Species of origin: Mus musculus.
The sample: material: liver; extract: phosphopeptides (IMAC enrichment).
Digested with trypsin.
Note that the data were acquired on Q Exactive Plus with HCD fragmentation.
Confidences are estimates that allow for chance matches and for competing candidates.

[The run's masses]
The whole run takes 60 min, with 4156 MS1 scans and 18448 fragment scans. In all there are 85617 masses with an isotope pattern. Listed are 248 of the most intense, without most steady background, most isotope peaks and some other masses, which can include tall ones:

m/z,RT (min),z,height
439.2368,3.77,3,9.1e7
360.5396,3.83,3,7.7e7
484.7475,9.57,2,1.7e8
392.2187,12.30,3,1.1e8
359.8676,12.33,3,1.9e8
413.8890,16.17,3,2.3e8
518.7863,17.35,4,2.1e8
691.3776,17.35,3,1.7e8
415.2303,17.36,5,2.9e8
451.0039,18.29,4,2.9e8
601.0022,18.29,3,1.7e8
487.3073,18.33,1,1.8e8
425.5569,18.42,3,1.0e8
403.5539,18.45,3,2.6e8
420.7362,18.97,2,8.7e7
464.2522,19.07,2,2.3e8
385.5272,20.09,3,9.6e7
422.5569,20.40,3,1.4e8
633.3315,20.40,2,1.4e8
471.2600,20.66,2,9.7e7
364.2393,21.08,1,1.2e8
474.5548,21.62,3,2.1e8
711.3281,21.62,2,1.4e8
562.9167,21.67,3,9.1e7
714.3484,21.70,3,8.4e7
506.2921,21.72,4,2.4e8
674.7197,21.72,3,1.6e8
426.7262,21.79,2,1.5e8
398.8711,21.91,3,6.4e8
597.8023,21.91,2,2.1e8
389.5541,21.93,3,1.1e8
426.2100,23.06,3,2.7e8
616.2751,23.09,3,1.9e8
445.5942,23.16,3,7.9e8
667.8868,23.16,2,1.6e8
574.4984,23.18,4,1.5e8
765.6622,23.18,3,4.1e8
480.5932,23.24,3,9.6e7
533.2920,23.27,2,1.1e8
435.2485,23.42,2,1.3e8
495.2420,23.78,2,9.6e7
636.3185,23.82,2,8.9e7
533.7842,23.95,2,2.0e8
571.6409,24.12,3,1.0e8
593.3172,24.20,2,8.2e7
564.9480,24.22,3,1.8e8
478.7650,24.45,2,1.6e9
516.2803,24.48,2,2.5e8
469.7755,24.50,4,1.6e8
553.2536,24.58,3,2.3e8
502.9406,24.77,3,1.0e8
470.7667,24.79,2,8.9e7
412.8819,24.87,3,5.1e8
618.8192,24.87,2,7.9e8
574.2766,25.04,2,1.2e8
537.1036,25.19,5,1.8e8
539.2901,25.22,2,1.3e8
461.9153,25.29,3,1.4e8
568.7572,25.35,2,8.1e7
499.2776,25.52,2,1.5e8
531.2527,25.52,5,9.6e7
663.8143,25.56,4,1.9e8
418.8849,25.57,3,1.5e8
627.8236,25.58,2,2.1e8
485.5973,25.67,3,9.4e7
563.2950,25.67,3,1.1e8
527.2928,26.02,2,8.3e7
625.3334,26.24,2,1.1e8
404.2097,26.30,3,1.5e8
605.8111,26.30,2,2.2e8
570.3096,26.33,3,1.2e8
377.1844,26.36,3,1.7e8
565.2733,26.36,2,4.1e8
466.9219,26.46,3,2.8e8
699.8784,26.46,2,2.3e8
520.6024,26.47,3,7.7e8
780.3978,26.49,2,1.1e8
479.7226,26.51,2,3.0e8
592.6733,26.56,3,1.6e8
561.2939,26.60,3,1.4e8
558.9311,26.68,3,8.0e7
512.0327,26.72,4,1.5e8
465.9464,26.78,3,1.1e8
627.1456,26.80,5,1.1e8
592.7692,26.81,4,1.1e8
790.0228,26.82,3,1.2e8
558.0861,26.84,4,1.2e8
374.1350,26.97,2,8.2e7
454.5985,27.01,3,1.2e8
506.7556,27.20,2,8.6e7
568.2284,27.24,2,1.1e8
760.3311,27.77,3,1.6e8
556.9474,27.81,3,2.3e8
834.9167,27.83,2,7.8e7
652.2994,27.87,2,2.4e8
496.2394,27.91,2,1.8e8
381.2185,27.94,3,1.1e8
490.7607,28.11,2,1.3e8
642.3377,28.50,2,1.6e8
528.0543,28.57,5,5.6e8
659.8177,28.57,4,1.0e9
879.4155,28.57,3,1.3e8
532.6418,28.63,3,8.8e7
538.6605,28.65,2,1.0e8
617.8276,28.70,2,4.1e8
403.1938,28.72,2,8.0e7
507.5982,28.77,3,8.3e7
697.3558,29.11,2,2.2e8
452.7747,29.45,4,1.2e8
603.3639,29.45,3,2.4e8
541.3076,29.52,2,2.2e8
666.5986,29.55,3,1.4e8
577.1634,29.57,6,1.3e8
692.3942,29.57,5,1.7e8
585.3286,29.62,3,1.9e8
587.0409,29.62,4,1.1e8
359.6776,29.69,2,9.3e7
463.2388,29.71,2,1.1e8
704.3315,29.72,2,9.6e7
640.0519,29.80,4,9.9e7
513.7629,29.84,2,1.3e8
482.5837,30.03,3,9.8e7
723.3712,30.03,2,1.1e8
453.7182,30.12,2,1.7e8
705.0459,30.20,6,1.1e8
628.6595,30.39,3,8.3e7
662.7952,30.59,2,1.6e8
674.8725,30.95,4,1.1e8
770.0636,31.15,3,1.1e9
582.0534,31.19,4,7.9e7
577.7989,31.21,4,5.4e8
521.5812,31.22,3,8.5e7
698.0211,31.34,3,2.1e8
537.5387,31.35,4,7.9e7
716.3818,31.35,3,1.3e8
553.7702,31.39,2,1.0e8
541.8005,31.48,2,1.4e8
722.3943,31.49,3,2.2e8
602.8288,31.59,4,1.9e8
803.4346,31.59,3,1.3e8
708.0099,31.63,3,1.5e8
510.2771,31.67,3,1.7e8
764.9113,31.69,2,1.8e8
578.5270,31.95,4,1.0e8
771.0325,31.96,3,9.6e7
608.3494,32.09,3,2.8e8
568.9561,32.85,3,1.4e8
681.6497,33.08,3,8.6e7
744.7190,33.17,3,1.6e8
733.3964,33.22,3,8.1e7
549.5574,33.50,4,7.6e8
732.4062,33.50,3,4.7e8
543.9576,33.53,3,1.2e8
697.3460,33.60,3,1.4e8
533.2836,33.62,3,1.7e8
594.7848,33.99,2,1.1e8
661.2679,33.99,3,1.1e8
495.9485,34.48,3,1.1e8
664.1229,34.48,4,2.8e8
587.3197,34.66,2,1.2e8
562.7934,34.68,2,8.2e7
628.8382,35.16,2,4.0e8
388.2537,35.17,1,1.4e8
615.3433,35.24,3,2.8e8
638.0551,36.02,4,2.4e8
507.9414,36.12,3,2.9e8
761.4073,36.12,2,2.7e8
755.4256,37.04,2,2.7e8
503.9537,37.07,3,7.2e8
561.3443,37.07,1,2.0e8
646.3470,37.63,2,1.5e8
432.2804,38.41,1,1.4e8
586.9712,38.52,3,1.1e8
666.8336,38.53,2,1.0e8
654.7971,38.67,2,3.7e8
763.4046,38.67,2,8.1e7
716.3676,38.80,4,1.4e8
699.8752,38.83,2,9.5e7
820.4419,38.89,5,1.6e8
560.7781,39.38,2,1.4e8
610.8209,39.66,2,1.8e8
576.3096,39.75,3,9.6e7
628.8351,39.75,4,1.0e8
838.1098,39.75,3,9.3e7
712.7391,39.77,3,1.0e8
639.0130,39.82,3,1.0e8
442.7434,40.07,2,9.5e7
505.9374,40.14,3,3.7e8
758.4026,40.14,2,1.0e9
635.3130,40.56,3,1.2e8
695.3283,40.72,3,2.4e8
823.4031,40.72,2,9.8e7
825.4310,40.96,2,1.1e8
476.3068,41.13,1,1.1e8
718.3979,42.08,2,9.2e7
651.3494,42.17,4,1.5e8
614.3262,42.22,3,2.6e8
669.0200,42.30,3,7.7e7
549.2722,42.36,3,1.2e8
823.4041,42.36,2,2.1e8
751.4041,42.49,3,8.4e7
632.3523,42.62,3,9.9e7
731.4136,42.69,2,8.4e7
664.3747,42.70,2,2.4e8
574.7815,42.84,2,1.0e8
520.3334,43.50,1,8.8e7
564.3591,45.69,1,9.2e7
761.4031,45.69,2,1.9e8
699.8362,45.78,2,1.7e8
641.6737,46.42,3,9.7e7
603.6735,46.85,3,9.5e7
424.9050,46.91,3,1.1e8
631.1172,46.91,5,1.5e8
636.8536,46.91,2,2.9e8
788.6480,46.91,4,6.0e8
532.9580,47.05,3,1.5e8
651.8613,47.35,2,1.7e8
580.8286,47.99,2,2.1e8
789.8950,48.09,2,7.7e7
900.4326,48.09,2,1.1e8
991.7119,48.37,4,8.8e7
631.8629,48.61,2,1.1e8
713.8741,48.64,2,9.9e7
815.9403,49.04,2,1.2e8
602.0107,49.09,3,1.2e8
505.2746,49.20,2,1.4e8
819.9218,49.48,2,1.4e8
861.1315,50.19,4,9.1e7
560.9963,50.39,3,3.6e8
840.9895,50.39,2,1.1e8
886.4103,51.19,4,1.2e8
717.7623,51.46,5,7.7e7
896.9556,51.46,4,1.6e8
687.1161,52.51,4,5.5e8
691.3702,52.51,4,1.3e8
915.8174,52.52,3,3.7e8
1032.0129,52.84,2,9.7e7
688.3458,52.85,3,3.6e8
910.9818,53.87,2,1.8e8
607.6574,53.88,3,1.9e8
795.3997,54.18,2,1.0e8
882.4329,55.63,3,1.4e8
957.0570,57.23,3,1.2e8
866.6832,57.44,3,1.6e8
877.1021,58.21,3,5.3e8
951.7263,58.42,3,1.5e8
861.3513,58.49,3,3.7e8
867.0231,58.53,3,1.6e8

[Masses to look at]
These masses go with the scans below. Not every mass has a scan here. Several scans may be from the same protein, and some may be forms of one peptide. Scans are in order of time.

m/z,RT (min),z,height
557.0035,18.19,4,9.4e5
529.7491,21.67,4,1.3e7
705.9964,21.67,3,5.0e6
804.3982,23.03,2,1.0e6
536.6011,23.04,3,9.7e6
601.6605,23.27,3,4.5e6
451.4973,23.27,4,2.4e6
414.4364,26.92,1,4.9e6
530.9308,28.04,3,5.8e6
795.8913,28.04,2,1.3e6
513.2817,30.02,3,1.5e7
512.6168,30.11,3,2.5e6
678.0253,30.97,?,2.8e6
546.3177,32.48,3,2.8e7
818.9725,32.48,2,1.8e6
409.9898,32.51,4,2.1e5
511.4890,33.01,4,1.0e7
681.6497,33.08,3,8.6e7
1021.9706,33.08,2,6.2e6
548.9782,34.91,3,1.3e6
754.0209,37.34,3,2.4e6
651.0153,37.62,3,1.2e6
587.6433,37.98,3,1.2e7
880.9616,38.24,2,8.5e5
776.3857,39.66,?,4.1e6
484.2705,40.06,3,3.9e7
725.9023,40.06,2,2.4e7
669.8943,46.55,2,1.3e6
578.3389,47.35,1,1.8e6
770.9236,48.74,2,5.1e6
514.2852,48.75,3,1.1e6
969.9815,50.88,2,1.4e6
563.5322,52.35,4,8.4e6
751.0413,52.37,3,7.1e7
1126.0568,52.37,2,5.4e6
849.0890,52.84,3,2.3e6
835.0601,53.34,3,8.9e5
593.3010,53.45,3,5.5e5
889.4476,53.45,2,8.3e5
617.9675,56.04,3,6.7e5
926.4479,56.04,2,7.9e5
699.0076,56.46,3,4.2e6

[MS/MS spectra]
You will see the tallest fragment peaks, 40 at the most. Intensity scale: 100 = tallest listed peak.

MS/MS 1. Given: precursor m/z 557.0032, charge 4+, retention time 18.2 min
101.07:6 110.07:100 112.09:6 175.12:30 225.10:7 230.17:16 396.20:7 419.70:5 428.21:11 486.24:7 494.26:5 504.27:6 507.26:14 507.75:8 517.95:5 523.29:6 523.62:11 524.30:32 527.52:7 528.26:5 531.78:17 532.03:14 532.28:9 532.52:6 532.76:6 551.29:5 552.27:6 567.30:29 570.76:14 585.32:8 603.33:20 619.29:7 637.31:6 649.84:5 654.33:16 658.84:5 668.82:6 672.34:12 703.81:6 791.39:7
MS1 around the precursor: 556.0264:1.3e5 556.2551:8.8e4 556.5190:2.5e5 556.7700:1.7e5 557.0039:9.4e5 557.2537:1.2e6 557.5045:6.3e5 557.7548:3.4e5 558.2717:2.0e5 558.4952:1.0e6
Leading candidate: [TMT6plex]-STANHDSES[Phospho]PVHSPSAHR (0.75); alternatively [TMT6plex]-STANHDS[Phospho]ESPVHSPSAHR (0.15)
Marked peaks for the first candidate:
H immonium 110.07
R-17 immonium 112.09
y1 175.12
internal HS 225.10
cleaved tag 230.17
y7^2 396.20
b6-17^2 419.70
b6^2 428.21
y9^2 494.26
y5 567.30
b9-98^2 570.76
b4-18 585.32
b4 603.33
b10-98^2 619.29
y6-17 637.31
y6 654.33
b11-98^2 668.82
y7 791.39

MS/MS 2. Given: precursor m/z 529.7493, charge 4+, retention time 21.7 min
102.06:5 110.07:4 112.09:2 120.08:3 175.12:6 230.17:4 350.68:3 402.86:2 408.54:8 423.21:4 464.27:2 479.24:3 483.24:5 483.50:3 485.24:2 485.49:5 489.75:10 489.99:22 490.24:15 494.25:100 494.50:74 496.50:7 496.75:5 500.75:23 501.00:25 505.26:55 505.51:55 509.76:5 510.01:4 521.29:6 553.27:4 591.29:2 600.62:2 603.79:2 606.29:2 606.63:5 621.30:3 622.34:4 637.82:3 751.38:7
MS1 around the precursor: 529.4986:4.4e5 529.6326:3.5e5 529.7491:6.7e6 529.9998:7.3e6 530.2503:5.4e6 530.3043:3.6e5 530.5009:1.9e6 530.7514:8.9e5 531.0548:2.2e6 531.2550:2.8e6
Leading candidate: [TMT6plex]-SFGTETHRENTS[Phospho]RER (0.60); alternatively [TMT6plex]-SFGTETHRENT[Phospho]SRER (0.25); alternatively other (0.15)
Marked peaks for the first candidate:
E immonium 102.06
H immonium 110.07
R-17 immonium 112.09
F immonium 120.08
y1 175.12
cleaved tag 230.17
b2 464.27
parent-98^4 505.26
parent-98^4 13C 505.51
b3 521.29
b4 622.34
b9^2 637.82
b5 751.38

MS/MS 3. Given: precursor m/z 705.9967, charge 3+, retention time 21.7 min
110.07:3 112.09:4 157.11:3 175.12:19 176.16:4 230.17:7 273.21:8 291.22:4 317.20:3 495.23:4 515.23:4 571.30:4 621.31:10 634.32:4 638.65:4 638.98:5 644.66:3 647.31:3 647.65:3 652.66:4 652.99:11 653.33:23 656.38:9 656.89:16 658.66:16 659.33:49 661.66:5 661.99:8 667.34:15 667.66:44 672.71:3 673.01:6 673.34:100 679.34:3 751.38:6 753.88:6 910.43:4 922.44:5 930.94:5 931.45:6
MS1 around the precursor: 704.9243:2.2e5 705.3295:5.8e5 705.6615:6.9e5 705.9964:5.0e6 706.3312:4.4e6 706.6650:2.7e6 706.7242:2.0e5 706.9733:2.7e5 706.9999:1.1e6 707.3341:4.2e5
Leading candidate: [TMT6plex]-SFGTETHRENTS[Phospho]RER (0.35); alternatively [TMT6plex]-SFGTETHRENT[Phospho]SRER (0.15); alternatively [TMT6plex]-SFGTET[Phospho]HRENTSRER (0.05); alternatively other (0.45)
Marked peaks for the first candidate:
H immonium 110.07
R-17 immonium 112.09
y1-18 157.11
y1 175.12
cleaved tag 230.17
b1 317.20
y10-98^2 634.32
parent-98^3 673.34
b5 751.38
b14-98^2 922.44

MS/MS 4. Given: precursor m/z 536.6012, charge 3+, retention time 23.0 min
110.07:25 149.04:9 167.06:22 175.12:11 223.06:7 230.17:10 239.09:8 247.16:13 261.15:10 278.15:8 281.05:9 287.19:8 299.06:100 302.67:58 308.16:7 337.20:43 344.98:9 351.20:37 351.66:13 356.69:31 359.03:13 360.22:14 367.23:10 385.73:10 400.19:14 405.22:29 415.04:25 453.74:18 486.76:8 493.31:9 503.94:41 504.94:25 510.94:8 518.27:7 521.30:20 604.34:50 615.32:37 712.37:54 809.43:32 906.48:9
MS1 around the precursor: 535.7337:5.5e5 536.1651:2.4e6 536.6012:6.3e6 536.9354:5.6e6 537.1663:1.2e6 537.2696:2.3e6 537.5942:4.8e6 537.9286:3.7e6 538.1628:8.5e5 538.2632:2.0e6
Leading candidate: [TMT6plex]-GPHT[Phospho]PPPPGAAGSR (0.99)
Marked peaks:
H immonium 110.07
y1 175.12
cleaved tag 230.17
b3^2 261.15
b1 287.19
b4-98^2 302.67
y7^2 308.16
b5-98^2 351.20
b4^2 351.66
y8^2 356.69
b5^2 400.19
y9^2 405.22
y10^2 453.74
a3 493.31
parent-98^3 503.94
y6 518.27
b3 521.30
b4-98 604.34
y7 615.32
y8 712.37
y9 809.43
y10 906.48

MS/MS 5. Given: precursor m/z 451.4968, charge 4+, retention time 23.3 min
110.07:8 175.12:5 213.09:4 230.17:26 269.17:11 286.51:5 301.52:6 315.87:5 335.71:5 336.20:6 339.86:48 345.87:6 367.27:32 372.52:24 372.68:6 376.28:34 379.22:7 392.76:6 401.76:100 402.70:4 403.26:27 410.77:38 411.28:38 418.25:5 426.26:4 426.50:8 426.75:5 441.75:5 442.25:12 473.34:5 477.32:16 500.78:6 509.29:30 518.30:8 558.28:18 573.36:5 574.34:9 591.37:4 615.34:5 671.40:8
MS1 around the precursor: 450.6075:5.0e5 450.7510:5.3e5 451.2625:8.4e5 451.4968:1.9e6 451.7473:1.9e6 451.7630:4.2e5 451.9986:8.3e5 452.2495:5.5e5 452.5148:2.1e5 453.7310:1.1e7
Leading candidate: [TMT6plex]-RRPPS[Phospho]PDPNTK[TMT6plex] (0.99)
Marked peaks:
cleaved tag 230.17
y4-18^2 335.71
y4-17^2 336.20
b7^3 372.52
y1 376.28
b5-98^2 403.26
y6-18^2 441.75
y2 477.32
b7-98^2 509.29
b7^2 558.28
y3-18 573.36
y3-17 574.34
y3 591.37
y4-17 671.40

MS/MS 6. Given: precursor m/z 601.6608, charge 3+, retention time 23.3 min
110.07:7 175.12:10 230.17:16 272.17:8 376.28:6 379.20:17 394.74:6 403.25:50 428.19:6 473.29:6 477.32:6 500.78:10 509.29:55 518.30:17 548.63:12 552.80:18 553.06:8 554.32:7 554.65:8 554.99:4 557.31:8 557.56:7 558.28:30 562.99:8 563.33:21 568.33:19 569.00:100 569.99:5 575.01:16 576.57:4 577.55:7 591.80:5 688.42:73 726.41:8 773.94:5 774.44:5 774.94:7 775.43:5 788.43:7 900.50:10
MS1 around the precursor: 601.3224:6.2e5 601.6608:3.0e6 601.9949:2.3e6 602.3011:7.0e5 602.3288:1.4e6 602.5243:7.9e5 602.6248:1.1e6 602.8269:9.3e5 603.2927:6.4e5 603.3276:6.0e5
Same neutral mass as scan 5, in a different charge state and at about the same time. Recurring here: that scan's b7^2, y1 and y2.
Leading candidate: [TMT6plex]-RRPPS[Phospho]PDPNTK[TMT6plex] (0.90)
Marked peaks:
cleaved tag 230.17
y1 376.28
b5-98^2 403.25
y2 477.32
b7-98^2 509.29
b7^2 558.28
parent-98^3 569.00
y4 688.42
y6 900.50

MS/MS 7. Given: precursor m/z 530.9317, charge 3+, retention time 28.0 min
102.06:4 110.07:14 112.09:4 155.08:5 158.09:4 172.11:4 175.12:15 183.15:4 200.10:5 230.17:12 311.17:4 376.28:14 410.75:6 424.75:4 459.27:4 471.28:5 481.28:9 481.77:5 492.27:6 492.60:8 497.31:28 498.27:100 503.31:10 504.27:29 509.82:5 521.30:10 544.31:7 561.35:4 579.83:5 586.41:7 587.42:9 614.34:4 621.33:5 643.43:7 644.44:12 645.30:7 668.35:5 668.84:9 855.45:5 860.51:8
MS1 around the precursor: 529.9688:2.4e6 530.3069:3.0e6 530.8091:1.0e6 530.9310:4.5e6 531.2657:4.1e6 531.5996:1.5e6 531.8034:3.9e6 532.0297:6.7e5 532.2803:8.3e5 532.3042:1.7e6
Leading candidate: [TMT6plex]-DRHPLLGS[Phospho]AC[Carbamidomethyl]R (0.99)
Marked peaks:
H immonium 110.07
R-17 immonium 112.09
y1-17 158.09
y1 175.12
cleaved tag 230.17
b3-17^2 311.17
b5^2 424.75
parent-98^3 498.27
b8-98^2 544.31
b9-98^2 579.83
b3-17 621.33
y6-98 645.30
y8-98 855.45

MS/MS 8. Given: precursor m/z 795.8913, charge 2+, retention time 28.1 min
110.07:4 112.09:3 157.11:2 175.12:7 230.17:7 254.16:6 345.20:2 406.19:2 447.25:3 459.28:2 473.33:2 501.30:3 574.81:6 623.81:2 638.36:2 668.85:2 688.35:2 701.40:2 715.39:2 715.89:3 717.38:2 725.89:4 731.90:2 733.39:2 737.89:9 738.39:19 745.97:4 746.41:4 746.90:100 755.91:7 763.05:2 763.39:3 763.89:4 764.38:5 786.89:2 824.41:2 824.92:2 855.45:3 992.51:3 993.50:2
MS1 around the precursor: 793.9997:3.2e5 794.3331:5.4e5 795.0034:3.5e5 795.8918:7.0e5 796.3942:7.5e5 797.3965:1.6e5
Leading candidate: [TMT6plex]-DRHPLLGS[Phospho]AC[Carbamidomethyl]R (0.98)
Marked peaks:
H immonium 110.07
R-17 immonium 112.09
y1-18 157.11
y1 175.12
cleaved tag 230.17
b1 345.20
y3 406.19
b2 501.30
y10-98^2 574.81
b3 638.36
parent-98^2 746.90
parent-18^2 786.89
y8-98 855.45
y9-98 992.51

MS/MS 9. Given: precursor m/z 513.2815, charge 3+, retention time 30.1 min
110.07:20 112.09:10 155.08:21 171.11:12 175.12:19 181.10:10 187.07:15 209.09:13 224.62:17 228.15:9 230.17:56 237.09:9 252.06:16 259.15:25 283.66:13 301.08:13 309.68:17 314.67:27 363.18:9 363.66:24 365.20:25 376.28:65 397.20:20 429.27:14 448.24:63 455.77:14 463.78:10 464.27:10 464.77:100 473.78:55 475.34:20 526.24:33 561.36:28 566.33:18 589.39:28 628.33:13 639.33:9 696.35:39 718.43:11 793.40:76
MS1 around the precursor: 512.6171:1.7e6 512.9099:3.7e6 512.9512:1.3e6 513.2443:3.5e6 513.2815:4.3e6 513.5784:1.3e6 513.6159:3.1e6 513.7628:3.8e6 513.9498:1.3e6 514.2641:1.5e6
Leading candidate: unassigned

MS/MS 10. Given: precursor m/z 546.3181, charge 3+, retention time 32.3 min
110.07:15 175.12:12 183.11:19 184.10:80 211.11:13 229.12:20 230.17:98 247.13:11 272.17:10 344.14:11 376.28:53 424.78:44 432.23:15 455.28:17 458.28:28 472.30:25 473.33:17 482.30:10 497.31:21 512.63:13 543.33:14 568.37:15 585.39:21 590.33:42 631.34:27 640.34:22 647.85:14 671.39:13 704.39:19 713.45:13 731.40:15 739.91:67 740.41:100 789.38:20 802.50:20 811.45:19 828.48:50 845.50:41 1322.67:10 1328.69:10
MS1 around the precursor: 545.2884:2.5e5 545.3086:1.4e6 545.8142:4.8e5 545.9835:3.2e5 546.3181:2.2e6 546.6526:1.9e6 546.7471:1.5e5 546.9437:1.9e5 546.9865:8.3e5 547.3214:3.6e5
Leading candidate: [TMT6plex]-LDSEDK[TMT6plex]DK[TMT6plex] (0.99)
Marked peaks:
cleaved tag 230.17
y1 376.28
y3^2 424.78
b2 458.28
y4^2 482.30
y6^2 590.33
b7^2 631.34
y7^2 647.85
b5 789.38

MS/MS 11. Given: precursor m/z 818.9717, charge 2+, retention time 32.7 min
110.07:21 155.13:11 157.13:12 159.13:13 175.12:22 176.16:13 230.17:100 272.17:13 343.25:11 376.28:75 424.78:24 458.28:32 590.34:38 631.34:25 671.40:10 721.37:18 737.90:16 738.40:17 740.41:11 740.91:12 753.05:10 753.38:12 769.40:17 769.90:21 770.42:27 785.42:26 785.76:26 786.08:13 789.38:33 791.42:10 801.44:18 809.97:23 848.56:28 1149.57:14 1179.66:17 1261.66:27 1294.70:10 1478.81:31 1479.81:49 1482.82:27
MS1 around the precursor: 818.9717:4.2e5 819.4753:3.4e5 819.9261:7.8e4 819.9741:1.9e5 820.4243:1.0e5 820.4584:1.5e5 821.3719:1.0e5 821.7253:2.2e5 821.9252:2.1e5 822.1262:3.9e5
Same neutral mass as scan 10, at another charge and at about the same time. Shared peaks include that scan's b2, b5, b7^2, y1 and y6^2.
Leading candidate: [TMT6plex]-LDSEDK[TMT6plex]DK[TMT6plex] (0.98)
Marked peaks:
cleaved tag 230.17
b1 343.25
y1 376.28
b2 458.28
y6^2 590.34
b7^2 631.34
b5 789.38
parent-18^2 809.97
y3 848.56
y6 1179.66
b7 1261.66
y7 1294.70

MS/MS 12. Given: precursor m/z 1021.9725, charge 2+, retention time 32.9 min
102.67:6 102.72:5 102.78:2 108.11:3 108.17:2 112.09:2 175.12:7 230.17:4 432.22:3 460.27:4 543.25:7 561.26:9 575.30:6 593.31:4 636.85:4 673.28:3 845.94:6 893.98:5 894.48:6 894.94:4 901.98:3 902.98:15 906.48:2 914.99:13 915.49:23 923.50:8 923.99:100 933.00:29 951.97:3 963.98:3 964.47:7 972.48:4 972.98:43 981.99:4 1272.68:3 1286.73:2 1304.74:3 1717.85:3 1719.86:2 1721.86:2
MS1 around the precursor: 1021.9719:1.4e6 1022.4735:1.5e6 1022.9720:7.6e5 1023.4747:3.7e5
Leading candidate: [TMT6plex]-FT[Phospho]DT[Phospho]RK[TMT6plex]DEQER (0.99)
Marked peaks:
R-17 immonium 112.09
y1 175.12
cleaved tag 230.17
y3 432.22
b2-98 460.27
y4-18 543.25
y4 561.26
b3-98 575.30
y8-98^2 636.85
b3 673.28
parent-98^2 972.98
y8-98 1272.68

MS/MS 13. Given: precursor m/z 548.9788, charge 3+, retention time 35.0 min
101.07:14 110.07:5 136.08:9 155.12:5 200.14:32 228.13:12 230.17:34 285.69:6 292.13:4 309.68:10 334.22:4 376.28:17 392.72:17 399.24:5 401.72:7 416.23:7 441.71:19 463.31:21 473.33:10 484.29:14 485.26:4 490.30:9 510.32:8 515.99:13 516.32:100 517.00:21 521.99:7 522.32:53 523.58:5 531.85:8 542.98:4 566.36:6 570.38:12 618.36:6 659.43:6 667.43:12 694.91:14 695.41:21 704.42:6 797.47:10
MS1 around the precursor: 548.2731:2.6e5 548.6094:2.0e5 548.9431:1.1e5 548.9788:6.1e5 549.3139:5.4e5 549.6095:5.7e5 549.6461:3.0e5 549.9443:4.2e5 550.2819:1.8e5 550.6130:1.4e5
Leading candidate: [TMT6plex]-ADS[Phospho]K[TMT6plex]ESLK[TMT6plex] (0.80); alternatively [TMT6plex]-ADSK[TMT6plex]ES[Phospho]LK[TMT6plex] (0.05)
Marked peaks for the first candidate:
cleaved tag 230.17
y1 376.28
b2 416.23
b3-98 485.26
parent-98^3 516.32
y5^2 531.85
parent-18^3 542.98
y6-98^2 566.36

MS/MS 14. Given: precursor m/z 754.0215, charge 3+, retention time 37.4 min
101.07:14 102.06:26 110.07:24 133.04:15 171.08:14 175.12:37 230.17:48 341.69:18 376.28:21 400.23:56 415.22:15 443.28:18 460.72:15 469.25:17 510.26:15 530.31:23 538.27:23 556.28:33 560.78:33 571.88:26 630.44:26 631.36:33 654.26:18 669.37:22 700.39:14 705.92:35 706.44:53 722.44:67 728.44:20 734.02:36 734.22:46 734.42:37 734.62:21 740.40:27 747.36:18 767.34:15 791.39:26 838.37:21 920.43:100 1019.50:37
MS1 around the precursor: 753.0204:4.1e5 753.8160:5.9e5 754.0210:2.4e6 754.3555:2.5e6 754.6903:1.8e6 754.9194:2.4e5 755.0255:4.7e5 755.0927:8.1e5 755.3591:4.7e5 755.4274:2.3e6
Leading candidate: [TMT6plex]-NVSTC[Carbamidomethyl]EVTSSQAISS[Phospho]PQR (0.98)
Marked peaks:
Q immonium 101.07
E immonium 102.06
C(cam) immonium 133.04
y1 175.12
cleaved tag 230.17
y3 400.23
b2 443.28
y4-98 469.25
b3 530.31
y5-98 556.28
b4 631.36
y5 654.26
y6-98 669.37
y7-98 740.40
y6 767.34
b5 791.39
y7 838.37
b6 920.43
b7 1019.50

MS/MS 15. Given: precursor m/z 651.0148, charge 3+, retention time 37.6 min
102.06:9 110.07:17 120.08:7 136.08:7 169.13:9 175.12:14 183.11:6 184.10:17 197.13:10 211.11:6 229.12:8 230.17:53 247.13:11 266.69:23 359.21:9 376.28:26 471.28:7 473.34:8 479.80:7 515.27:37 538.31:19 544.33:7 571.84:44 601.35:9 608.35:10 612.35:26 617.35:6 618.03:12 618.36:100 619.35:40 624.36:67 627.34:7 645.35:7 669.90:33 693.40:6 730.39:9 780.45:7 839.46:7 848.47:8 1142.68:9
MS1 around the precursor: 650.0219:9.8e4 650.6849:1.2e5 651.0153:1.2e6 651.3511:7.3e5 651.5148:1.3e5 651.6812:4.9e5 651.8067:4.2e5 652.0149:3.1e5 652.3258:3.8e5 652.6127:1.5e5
Leading candidate: [TMT6plex]-ESS[Phospho]PVPSPTLDRK[TMT6plex] (0.80); alternatively [TMT6plex]-ES[Phospho]SPVPSPTLDRK[TMT6plex] (0.15)
Marked peaks for the first candidate:
E immonium 102.06
internal PV-28 169.13
internal PV 197.13
internal LD 229.12
cleaved tag 230.17
y2^2 266.69
b1 359.21
y1 376.28
y6-17^2 471.28
y6^2 479.80
b3-98 515.27
y8^2 571.84
parent-98^3 618.36
y10^2 669.90
y8 1142.68

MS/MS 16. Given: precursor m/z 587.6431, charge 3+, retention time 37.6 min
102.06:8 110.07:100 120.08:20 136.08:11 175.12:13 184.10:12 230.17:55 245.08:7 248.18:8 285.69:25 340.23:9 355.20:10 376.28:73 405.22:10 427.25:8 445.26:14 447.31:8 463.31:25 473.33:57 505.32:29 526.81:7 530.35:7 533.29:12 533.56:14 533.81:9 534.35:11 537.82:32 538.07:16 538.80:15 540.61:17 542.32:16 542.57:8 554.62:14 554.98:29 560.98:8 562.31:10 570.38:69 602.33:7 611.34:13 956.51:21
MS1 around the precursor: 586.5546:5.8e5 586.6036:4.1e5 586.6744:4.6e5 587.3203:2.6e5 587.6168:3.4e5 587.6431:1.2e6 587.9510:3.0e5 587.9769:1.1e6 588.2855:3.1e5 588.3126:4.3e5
Leading candidate: [TMT6plex]-GASPS[Phospho]PTFHPPK[TMT6plex] (0.95)
Marked peaks:
H immonium 110.07
F immonium 120.08
cleaved tag 230.17
y3^2 285.69
y1 376.28
b3-18 427.25
b3 445.26
y2 473.33
y7^2 526.81
b4 542.32
y3 570.38
b5-98 611.34
b8-98 956.51

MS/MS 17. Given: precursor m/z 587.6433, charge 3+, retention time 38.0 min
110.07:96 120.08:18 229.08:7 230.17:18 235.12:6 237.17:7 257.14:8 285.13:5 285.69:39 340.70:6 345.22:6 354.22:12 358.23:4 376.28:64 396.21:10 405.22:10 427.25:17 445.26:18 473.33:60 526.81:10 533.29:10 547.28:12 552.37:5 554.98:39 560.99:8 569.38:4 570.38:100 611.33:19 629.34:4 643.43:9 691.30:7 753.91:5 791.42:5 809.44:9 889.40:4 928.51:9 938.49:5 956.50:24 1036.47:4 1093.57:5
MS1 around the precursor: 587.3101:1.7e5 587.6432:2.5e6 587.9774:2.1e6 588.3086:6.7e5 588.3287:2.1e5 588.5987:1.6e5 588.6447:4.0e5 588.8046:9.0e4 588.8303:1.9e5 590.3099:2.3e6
The same precursor as scan 16 and at about the same time. Shared peaks include that scan's b3, y1, y2, y3, y3^2 and y7^2.
Leading candidate: [TMT6plex]-GASPS[Phospho]PTFHPPK[TMT6plex] (0.80); alternatively [TMT6plex]-GAS[Phospho]PSPTFHPPK[TMT6plex] (0.20)
Marked peaks for the first candidate:
H immonium 110.07
F immonium 120.08
cleaved tag 230.17
internal HP 235.12
y2^2 237.17
internal FH-28 257.14
internal FH 285.13
y3^2 285.69
y4^2 354.22
b2 358.23
y1 376.28
b3-18 427.25
b3 445.26
y2 473.33
y7^2 526.81
b9-98^2 547.28
y3-18 552.37
parent-98^3 554.98
y3 570.38
b5-98 611.33
b5-18 691.30
b7-98 809.44
b7-18 889.40
b8-98 956.50
b8-18 1036.47
b9-98 1093.57

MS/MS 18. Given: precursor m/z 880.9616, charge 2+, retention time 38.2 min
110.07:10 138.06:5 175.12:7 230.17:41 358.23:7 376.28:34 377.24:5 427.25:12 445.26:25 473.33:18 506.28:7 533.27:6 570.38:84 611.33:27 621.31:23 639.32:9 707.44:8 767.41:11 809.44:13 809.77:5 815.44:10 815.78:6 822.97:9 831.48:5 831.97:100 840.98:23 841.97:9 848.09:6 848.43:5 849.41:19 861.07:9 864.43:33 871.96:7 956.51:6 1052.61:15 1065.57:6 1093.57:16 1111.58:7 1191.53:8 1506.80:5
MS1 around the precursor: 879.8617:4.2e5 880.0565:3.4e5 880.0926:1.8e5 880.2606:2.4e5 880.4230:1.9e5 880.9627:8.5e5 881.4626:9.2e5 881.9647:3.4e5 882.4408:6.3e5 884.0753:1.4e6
The same neutral mass as scan 16, at another charge. Recurring here: that scan's b3, y1, y2 and y3.
Leading candidate: [TMT6plex]-GASPS[Phospho]PTFHPPK[TMT6plex] (0.95)
Marked peaks:
H immonium 110.07
cleaved tag 230.17
b2 358.23
y1 376.28
b3-18 427.25
b3 445.26
y2 473.33
y3 570.38
b5-98 611.33
y4 707.44
b7-98 809.44
parent-98^2 831.97
parent-18^2 871.96
b8-98 956.51
y7 1052.61
b9-98 1093.57
b9 1191.53

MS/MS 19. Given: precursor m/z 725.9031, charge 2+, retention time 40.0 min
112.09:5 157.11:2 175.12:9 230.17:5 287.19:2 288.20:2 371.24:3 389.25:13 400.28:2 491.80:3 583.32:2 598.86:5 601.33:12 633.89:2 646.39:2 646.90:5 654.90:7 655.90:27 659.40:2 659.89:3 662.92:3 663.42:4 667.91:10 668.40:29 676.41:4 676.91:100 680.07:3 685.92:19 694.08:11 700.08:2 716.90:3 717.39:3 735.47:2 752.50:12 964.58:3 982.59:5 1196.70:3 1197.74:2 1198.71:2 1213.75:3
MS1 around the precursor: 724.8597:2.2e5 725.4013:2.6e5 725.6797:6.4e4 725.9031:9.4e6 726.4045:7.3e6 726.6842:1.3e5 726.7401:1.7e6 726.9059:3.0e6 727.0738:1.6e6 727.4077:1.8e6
Leading candidate: [TMT6plex]-GILRT[Phospho]PDTIR (0.98)
Marked peaks:
R-17 immonium 112.09
y1-18 157.11
y1 175.12
cleaved tag 230.17
b1 287.19
y2 288.20
y3-18 371.24
y3 389.25
b2 400.28
y5-18 583.32
y5 601.33
parent-98^2 676.91
parent-18^2 716.90
parent-17^2 717.39
b5-98 752.50
b7-98 964.58

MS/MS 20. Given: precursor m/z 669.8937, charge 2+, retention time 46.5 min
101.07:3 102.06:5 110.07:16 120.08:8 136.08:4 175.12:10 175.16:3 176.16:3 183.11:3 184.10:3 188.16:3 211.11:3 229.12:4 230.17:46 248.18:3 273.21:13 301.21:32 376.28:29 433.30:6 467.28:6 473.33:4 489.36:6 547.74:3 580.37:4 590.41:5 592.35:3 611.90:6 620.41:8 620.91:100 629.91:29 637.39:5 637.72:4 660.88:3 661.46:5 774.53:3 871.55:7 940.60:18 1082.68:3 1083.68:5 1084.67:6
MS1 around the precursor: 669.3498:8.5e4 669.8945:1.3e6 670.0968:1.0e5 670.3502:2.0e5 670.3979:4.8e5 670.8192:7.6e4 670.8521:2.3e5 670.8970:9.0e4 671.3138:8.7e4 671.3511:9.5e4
Leading candidate: [TMT6plex]-APS[Phospho]IATIK[TMT6plex] (0.99)
Marked peaks:
cleaved tag 230.17
a1 273.21
b1 301.21
y1 376.28
b3-98 467.28
y2 489.36
b4-98 580.37
y3 590.41
parent-98^2 620.91
parent-18^2 660.88
y5 774.53
y7-98 940.60

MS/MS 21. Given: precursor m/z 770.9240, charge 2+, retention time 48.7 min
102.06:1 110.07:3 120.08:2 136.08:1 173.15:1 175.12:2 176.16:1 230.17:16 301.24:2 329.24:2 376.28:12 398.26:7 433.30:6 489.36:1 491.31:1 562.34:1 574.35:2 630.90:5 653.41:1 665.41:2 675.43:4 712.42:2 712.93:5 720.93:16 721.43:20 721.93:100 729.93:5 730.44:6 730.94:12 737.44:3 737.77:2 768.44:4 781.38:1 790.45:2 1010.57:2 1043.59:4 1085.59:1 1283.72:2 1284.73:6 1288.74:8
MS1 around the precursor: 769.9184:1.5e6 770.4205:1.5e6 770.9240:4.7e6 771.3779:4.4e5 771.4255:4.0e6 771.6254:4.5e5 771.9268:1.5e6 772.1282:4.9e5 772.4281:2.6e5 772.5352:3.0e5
Leading candidate: [Acetyl]-AS[Phospho]LK[TMT6plex]DLEGK[TMT6plex] (0.99)
Marked peaks:
E immonium 102.06
cleaved tag 230.17
y1 376.28
y2 433.30
y3 562.34
y6^2 574.35
y7^2 630.90
b4-98 653.41
y8-98^2 665.41
y4 675.43
parent-98^2 721.93
b5-98 768.44
y5 790.45
b7-98 1010.57

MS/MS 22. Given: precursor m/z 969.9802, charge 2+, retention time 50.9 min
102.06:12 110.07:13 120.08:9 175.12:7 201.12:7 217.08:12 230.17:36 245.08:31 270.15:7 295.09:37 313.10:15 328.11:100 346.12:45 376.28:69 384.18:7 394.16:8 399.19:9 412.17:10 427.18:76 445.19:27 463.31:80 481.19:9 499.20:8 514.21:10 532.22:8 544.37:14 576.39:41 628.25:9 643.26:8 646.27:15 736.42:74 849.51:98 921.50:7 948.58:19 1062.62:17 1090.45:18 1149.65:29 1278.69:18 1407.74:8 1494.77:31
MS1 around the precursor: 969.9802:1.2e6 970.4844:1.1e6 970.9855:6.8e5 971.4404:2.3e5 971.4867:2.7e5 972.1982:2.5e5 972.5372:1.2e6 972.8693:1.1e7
Leading candidate: [TMT6plex]-M[Oxidation]K[TMT6plex]DVNC[Carbamidomethyl]T[Phospho]C[Carbamidomethyl]K[TMT6plex] (0.30); alternatively other (0.70)
Marked peaks:
y1 376.28
b3 849.51
b4 948.58
b5 1062.62

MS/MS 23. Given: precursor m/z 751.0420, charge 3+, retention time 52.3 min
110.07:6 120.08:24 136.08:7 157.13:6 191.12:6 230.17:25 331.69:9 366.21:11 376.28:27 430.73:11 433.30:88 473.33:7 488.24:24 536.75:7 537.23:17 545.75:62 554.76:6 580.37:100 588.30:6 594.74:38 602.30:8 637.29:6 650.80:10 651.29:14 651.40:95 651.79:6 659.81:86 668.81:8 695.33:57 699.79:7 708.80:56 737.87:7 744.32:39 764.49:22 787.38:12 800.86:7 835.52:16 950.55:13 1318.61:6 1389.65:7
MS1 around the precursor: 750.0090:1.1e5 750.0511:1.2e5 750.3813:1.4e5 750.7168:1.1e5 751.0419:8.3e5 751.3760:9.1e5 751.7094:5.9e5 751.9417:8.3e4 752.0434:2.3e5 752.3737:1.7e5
Leading candidate: [TMT6plex]-RFES[Phospho]EDDIDALAFGK[TMT6plex] (0.99)
Marked peaks:
F immonium 120.08
cleaved tag 230.17
b3^2 331.69
b4-98^2 366.21
y1 376.28
b5-98^2 430.73
y2 433.30
b6-98^2 488.24
b6^2 537.23
b7-98^2 545.75
y3 580.37
b7^2 594.74
b8-98^2 602.30
y4 651.40
b9-98^2 659.81
b10-98^2 695.33
b9-18^2 699.79
b9^2 708.80
b10^2 744.32
y5 764.49
b12-98^2 787.38
b11^2 800.86
y6 835.52
y7 950.55
b9-98 1318.61
b10-98 1389.65

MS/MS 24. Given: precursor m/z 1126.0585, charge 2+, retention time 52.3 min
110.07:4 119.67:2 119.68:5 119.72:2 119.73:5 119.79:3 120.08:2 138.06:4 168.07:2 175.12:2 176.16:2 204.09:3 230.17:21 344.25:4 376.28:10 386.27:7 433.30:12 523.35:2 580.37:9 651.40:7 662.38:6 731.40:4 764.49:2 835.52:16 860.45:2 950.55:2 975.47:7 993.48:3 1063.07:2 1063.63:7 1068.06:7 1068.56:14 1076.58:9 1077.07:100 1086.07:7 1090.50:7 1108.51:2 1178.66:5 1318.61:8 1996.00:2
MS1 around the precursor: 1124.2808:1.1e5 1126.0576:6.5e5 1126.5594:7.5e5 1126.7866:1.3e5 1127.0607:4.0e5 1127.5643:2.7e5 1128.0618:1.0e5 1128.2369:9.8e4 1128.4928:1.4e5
The same neutral mass as scan 23, at another charge and at about the same time. Shared peaks include that scan's y1, y2, y3, y4, y5, y6 and y7.
Leading candidate: [TMT6plex]-RFES[Phospho]EDDIDALAFGK[TMT6plex] (0.99)
Marked peaks:
F immonium 120.08
cleaved tag 230.17
y1 376.28
b1 386.27
y2 433.30
y3 580.37
y4 651.40
b3 662.38
b4-98 731.40
y5 764.49
y6 835.52
b5-98 860.45
y7 950.55
b6-98 975.47
y8 1063.63
parent-98^2 1077.07
b7-98 1090.50
y9 1178.66
b9-98 1318.61

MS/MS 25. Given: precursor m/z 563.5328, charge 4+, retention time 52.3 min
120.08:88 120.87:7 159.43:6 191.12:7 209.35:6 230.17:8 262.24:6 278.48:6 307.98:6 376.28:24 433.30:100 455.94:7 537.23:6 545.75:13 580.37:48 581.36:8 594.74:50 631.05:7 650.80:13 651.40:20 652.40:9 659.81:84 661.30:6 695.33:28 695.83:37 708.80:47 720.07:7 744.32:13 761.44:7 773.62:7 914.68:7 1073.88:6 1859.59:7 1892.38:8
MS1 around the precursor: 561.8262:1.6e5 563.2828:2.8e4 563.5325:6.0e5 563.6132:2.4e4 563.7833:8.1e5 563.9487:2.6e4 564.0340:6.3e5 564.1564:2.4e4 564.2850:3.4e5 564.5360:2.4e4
The same neutral mass as scan 24, at another charge and at about the same time. Recurring here: that scan's y1, y2, y3 and y4.
Leading candidate: [TMT6plex]-RFES[Phospho]EDDIDALAFGK[TMT6plex] (0.99)
Marked peaks:
F immonium 120.08
cleaved tag 230.17
y1 376.28
y2 433.30
b6^2 537.23
b7-98^2 545.75
y3 580.37
b7^2 594.74
y4 651.40
b9-98^2 659.81
b10-98^2 695.33
b10-98^2 13C 695.83
b9^2 708.80
b10^2 744.32

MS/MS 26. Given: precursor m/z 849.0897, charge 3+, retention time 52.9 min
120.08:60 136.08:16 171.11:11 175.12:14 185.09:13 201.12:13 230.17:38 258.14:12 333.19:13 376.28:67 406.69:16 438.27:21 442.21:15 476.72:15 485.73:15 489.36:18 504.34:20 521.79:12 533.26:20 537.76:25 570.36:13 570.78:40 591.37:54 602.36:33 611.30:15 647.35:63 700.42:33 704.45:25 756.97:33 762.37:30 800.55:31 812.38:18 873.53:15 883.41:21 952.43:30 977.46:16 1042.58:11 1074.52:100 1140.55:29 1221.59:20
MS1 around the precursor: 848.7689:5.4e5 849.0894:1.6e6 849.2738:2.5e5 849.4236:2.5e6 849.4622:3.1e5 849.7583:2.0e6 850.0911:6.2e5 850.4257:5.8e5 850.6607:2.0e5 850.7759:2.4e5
Leading candidate: [TMT6plex]-SQS[Phospho]TVASLGLAFPSQN[Deamidated]GSAVASR (0.90)
Marked peaks:
F immonium 120.08
internal VA 171.11
y1 175.12
internal PS 185.09
internal TV 201.12
cleaved tag 230.17
internal VAS 258.14
y3 333.19
y11^2 537.76
y12^2 611.30
y7 647.35
y8 762.37
b5 812.38
b6 883.41
b7-18 952.43
y10 977.46
b9-98 1042.58
y11 1074.52
b9 1140.55
y12 1221.59

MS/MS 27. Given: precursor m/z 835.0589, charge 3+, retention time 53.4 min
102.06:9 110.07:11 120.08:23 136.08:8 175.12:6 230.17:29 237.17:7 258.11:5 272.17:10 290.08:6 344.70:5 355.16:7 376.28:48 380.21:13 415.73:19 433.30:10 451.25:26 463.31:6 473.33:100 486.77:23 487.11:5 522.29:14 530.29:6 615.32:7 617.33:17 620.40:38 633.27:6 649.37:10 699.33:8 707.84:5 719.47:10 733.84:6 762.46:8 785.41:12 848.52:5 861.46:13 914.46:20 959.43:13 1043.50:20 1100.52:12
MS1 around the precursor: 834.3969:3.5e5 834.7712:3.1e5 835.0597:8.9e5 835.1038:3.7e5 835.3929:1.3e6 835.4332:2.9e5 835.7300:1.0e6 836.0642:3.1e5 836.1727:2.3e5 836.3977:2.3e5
Leading candidate: [TMT6plex]-WNSPAEEGLS[Phospho]DC[Carbamidomethyl]EVFPK[TMT6plex] (0.99)
Marked peaks:
E immonium 102.06
F immonium 120.08
cleaved tag 230.17
y2^2 237.17
internal C[Carbamidomethyl]E 290.08
y1 376.28
y2 473.33
b2 530.29
b3 617.33
y3 620.40
y4 719.47
b5 785.41
y5 848.52
b6 914.46
b7 1043.50
b8 1100.52

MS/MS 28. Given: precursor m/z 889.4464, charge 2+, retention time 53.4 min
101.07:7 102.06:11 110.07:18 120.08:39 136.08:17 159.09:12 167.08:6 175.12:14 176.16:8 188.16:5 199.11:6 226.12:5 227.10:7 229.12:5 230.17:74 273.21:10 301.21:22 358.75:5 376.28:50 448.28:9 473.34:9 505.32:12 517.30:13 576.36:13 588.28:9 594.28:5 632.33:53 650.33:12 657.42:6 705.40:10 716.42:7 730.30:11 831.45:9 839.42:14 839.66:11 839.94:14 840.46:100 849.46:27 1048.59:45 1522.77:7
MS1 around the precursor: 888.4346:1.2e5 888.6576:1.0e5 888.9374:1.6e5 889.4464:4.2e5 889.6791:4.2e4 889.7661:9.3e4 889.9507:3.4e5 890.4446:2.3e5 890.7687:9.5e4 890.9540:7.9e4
Leading candidate: [TMT6plex]-AFS[Phospho]DPFVEAEK[TMT6plex] (0.99)
Marked peaks:
E immonium 102.06
F immonium 120.08
internal VE 229.12
cleaved tag 230.17
a1 273.21
b1 301.21
y1 376.28
b2 448.28
y2 505.32
b3-98 517.30
y3 576.36
b4-98 632.33
y4 705.40
b4 730.30
parent-98^2 840.46
y7 1048.59

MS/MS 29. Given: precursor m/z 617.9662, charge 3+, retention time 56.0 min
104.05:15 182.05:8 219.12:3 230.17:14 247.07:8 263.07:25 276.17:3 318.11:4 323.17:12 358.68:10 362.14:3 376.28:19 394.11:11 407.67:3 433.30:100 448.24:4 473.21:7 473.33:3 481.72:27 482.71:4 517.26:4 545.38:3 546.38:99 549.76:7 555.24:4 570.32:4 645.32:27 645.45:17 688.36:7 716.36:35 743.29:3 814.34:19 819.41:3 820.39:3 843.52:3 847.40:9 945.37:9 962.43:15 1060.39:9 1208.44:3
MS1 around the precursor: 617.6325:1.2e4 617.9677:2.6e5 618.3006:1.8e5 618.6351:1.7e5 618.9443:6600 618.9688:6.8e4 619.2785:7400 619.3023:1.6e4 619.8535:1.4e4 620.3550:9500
Leading candidate: [TMT6plex]-SMS[Phospho]QAMDM[Oxidation]VLGK[TMT6plex] (0.95); alternatively [TMT6plex]-S[Phospho]MSQAMDM[Oxidation]VLGK[TMT6plex] (0.05)
Marked peaks for the first candidate:
M immonium 104.05
cleaved tag 230.17
internal MD 247.07
internal DM[Oxidation] 263.07
internal AMD 318.11
internal DM[Oxidation]V 362.14
y1 376.28
internal MDM[Oxidation] 394.11
y2 433.30
b2 448.24
b3-98 517.26
y3 546.38
b4-98 645.32
y4 645.45
b5-98 716.36
b4 743.29
b5 814.34
y6-64 843.52
b6-98 847.40
b6 945.37
b7-98 962.43
b7 1060.39

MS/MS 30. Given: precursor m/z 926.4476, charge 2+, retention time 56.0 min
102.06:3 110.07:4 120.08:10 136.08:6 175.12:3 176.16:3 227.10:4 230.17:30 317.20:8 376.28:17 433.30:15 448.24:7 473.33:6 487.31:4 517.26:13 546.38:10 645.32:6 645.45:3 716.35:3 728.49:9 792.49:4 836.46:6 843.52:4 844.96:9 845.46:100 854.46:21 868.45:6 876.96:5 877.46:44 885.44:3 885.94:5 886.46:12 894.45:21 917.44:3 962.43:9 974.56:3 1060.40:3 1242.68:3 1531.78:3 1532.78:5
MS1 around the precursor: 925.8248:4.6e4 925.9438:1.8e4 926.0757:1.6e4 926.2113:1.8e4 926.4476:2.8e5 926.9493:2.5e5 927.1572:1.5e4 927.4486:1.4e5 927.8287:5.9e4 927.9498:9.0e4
Same neutral mass as scan 29, at another charge and at about the same time. The peaks in common include scan 29's b2, b7, y1, y2, y3 and y4.
Leading candidate: [TMT6plex]-SMS[Phospho]QAMDM[Oxidation]VLGK[TMT6plex] (0.99)
Marked peaks:
cleaved tag 230.17
b1 317.20
y1 376.28
y2 433.30
b2 448.24
b3-98 517.26
y3 546.38
b4-98 645.32
y4 645.45
b5-98 716.35
y5-64 728.49
y5 792.49
y6-64 843.52
parent-98^2 877.46
parent-64^2 894.45
parent-18^2 917.44
b7-98 962.43
y7-64 974.56
b7 1060.40

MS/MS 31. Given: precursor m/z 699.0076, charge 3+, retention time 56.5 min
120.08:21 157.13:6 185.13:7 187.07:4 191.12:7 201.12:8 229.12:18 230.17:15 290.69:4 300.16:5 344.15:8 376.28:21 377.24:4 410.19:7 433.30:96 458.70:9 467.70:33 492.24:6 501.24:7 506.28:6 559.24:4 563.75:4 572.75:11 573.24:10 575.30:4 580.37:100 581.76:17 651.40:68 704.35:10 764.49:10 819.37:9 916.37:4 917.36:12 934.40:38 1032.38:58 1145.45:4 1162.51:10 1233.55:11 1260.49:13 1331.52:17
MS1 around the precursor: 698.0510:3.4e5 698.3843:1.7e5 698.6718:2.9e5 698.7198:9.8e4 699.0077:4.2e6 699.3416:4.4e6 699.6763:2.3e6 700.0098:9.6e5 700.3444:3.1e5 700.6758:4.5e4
Relative to scan 25, the neutral mass is about 156.10 Da lighter. Recurring here: scan 25's y1, y2, y3 and y4.
Leading candidate: [TMT6plex]-FES[Phospho]EDDIDALAFGK[TMT6plex] (0.99)
Marked peaks:
F immonium 120.08
internal AL-28 157.13
internal AL 185.13
internal DA 187.07
internal DI-28 201.12
internal DI 229.12
cleaved tag 230.17
y3^2 290.69
internal IDA 300.16
internal DDI 344.15
y1 376.28
b1 377.24
y2 433.30
b2 506.28
b3-98 575.30
y3 580.37
y4 651.40
b4-98 704.35
y5 764.49
b5-98 819.37
b5 917.36
b6-98 934.40
b6 1032.38
b7 1145.45
b8-98 1162.51
b9-98 1233.55
b8 1260.49
b9 1331.52

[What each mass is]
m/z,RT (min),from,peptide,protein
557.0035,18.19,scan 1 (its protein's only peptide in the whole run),[TMT6plex]-STANHDSES[Phospho]PVHSPSAHR (site uncertain),Lyst (rests on one peptide)
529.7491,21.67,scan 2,[TMT6plex]-SFGTETHRENTS[Phospho]RER (site uncertain),Rictor
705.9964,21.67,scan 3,[TMT6plex]-SFGTETHRENTS[Phospho]RER (only a guess),"Rictor, if the peptide is right"
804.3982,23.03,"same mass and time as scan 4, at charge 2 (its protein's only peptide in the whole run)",[TMT6plex]-GPHT[Phospho]PPPPGAAGSR,Fam114a1 (rests on one peptide)
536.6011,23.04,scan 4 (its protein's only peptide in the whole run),[TMT6plex]-GPHT[Phospho]PPPPGAAGSR,Fam114a1 (rests on one peptide)
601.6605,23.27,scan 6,[TMT6plex]-RRPPS[Phospho]PDPNTK[TMT6plex],Sptbn1
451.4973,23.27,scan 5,[TMT6plex]-RRPPS[Phospho]PDPNTK[TMT6plex],Sptbn1
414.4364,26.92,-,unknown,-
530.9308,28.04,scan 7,[TMT6plex]-DRHPLLGS[Phospho]AC[Carbamidomethyl]R,Plin5
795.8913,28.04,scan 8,[TMT6plex]-DRHPLLGS[Phospho]AC[Carbamidomethyl]R,Plin5
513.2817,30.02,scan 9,unknown,-
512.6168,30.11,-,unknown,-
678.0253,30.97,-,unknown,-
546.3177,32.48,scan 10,[TMT6plex]-LDSEDK[TMT6plex]DK[TMT6plex],Eef2
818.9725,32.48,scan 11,[TMT6plex]-LDSEDK[TMT6plex]DK[TMT6plex],Eef2
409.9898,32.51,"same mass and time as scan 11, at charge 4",[TMT6plex]-LDSEDK[TMT6plex]DK[TMT6plex],Eef2
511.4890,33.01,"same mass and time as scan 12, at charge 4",[TMT6plex]-FT[Phospho]DT[Phospho]RK[TMT6plex]DEQER,Eef2
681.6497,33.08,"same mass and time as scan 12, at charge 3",[TMT6plex]-FT[Phospho]DT[Phospho]RK[TMT6plex]DEQER,Eef2
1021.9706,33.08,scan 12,[TMT6plex]-FT[Phospho]DT[Phospho]RK[TMT6plex]DEQER,Eef2
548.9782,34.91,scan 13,[TMT6plex]-ADS[Phospho]K[TMT6plex]ESLK[TMT6plex] (site uncertain),Map1a
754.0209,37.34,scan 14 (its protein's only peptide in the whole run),[TMT6plex]-NVSTC[Carbamidomethyl]EVTSSQAISS[Phospho]PQR,Hipk2 (rests on one peptide)
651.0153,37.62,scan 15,[TMT6plex]-ESS[Phospho]PVPSPTLDRK[TMT6plex] (site uncertain),Sptbn1
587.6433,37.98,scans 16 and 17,[TMT6plex]-GASPS[Phospho]PTFHPPK[TMT6plex],Plin5
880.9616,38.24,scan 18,[TMT6plex]-GASPS[Phospho]PTFHPPK[TMT6plex],Plin5
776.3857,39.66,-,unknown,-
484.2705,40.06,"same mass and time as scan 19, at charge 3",[TMT6plex]-GILRT[Phospho]PDTIR,Cltc
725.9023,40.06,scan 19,[TMT6plex]-GILRT[Phospho]PDTIR,Cltc
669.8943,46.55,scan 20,[TMT6plex]-APS[Phospho]IATIK[TMT6plex],Rictor
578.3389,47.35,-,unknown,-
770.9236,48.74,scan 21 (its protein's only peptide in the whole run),[Acetyl]-AS[Phospho]LK[TMT6plex]DLEGK[TMT6plex],Fabp5 (rests on one peptide)
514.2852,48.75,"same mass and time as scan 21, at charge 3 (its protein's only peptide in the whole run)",[Acetyl]-AS[Phospho]LK[TMT6plex]DLEGK[TMT6plex],Fabp5 (rests on one peptide)
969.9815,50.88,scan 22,[TMT6plex]-M[Oxidation]K[TMT6plex]DVNC[Carbamidomethyl]T[Phospho]C[Carbamidomethyl]K[TMT6plex] (only a guess),"Stab2, if the peptide is right"
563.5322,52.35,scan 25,[TMT6plex]-RFES[Phospho]EDDIDALAFGK[TMT6plex],Stab2
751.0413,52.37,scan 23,[TMT6plex]-RFES[Phospho]EDDIDALAFGK[TMT6plex],Stab2
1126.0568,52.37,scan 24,[TMT6plex]-RFES[Phospho]EDDIDALAFGK[TMT6plex],Stab2
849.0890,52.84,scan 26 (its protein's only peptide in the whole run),[TMT6plex]-SQS[Phospho]TVASLGLAFPSQN[Deamidated]GSAVASR,Lyst (rests on one peptide)
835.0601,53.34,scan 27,[TMT6plex]-WNSPAEEGLS[Phospho]DC[Carbamidomethyl]EVFPK[TMT6plex],Hspa4
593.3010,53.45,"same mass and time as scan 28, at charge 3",[TMT6plex]-AFS[Phospho]DPFVEAEK[TMT6plex],Hspa4
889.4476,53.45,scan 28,[TMT6plex]-AFS[Phospho]DPFVEAEK[TMT6plex],Hspa4
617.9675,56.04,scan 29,[TMT6plex]-SMS[Phospho]QAMDM[Oxidation]VLGK[TMT6plex] (site uncertain),Plin5
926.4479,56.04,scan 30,[TMT6plex]-SMS[Phospho]QAMDM[Oxidation]VLGK[TMT6plex],Plin5
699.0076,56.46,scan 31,[TMT6plex]-FES[Phospho]EDDIDALAFGK[TMT6plex],Stab2

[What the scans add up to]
- Scans 1 and 26: 2 peptides of Lysosomal-trafficking regulator (Lyst, P97412). These scans cover residues 2229-2251 and 2552-2569 of its 3788 residues.
- Scans 2 and 20: 2 peptides of Rapamycin-insensitive companion of mTOR (Rictor, Q6QI06). These scans cover residues 1187-1201 and 1304-1311 of its 1708 residues. Scan 3 may belong here too.
- Scans 5, 6 and 15: 2 peptides of Spectrin beta chain, non-erythrocytic 1 (Sptbn1, Q62261). These scans cover residues 2098-2108 and 2162-2174 of its 2363 residues.
- Scans 7, 8, 16, 17, 18, 29 and 30: 3 peptides of Perilipin-5 (Plin5, Q8BVZ1). These scans cover residues 63-73, 161-172 and 262-273 of its 463 residues.
- Scans 10, 11 and 12: 2 peptides of Elongation factor 2 (Eef2, P58252). These scans cover residues 56-66 and 323-330 of its 858 residues.
- Scans 23, 24, 25 and 31: 2 peptides of Stabilin-2 (Stab2, Q8R4U0). These scans cover residues 2500-2514 of its 2559 residues. Scan 22 may belong here too.
- Scans 27 and 28: 2 peptides of Heat shock 70 kDa protein 4 (Hspa4, Q61316). These scans cover residues 74-84 and 406-422 of its 841 residues.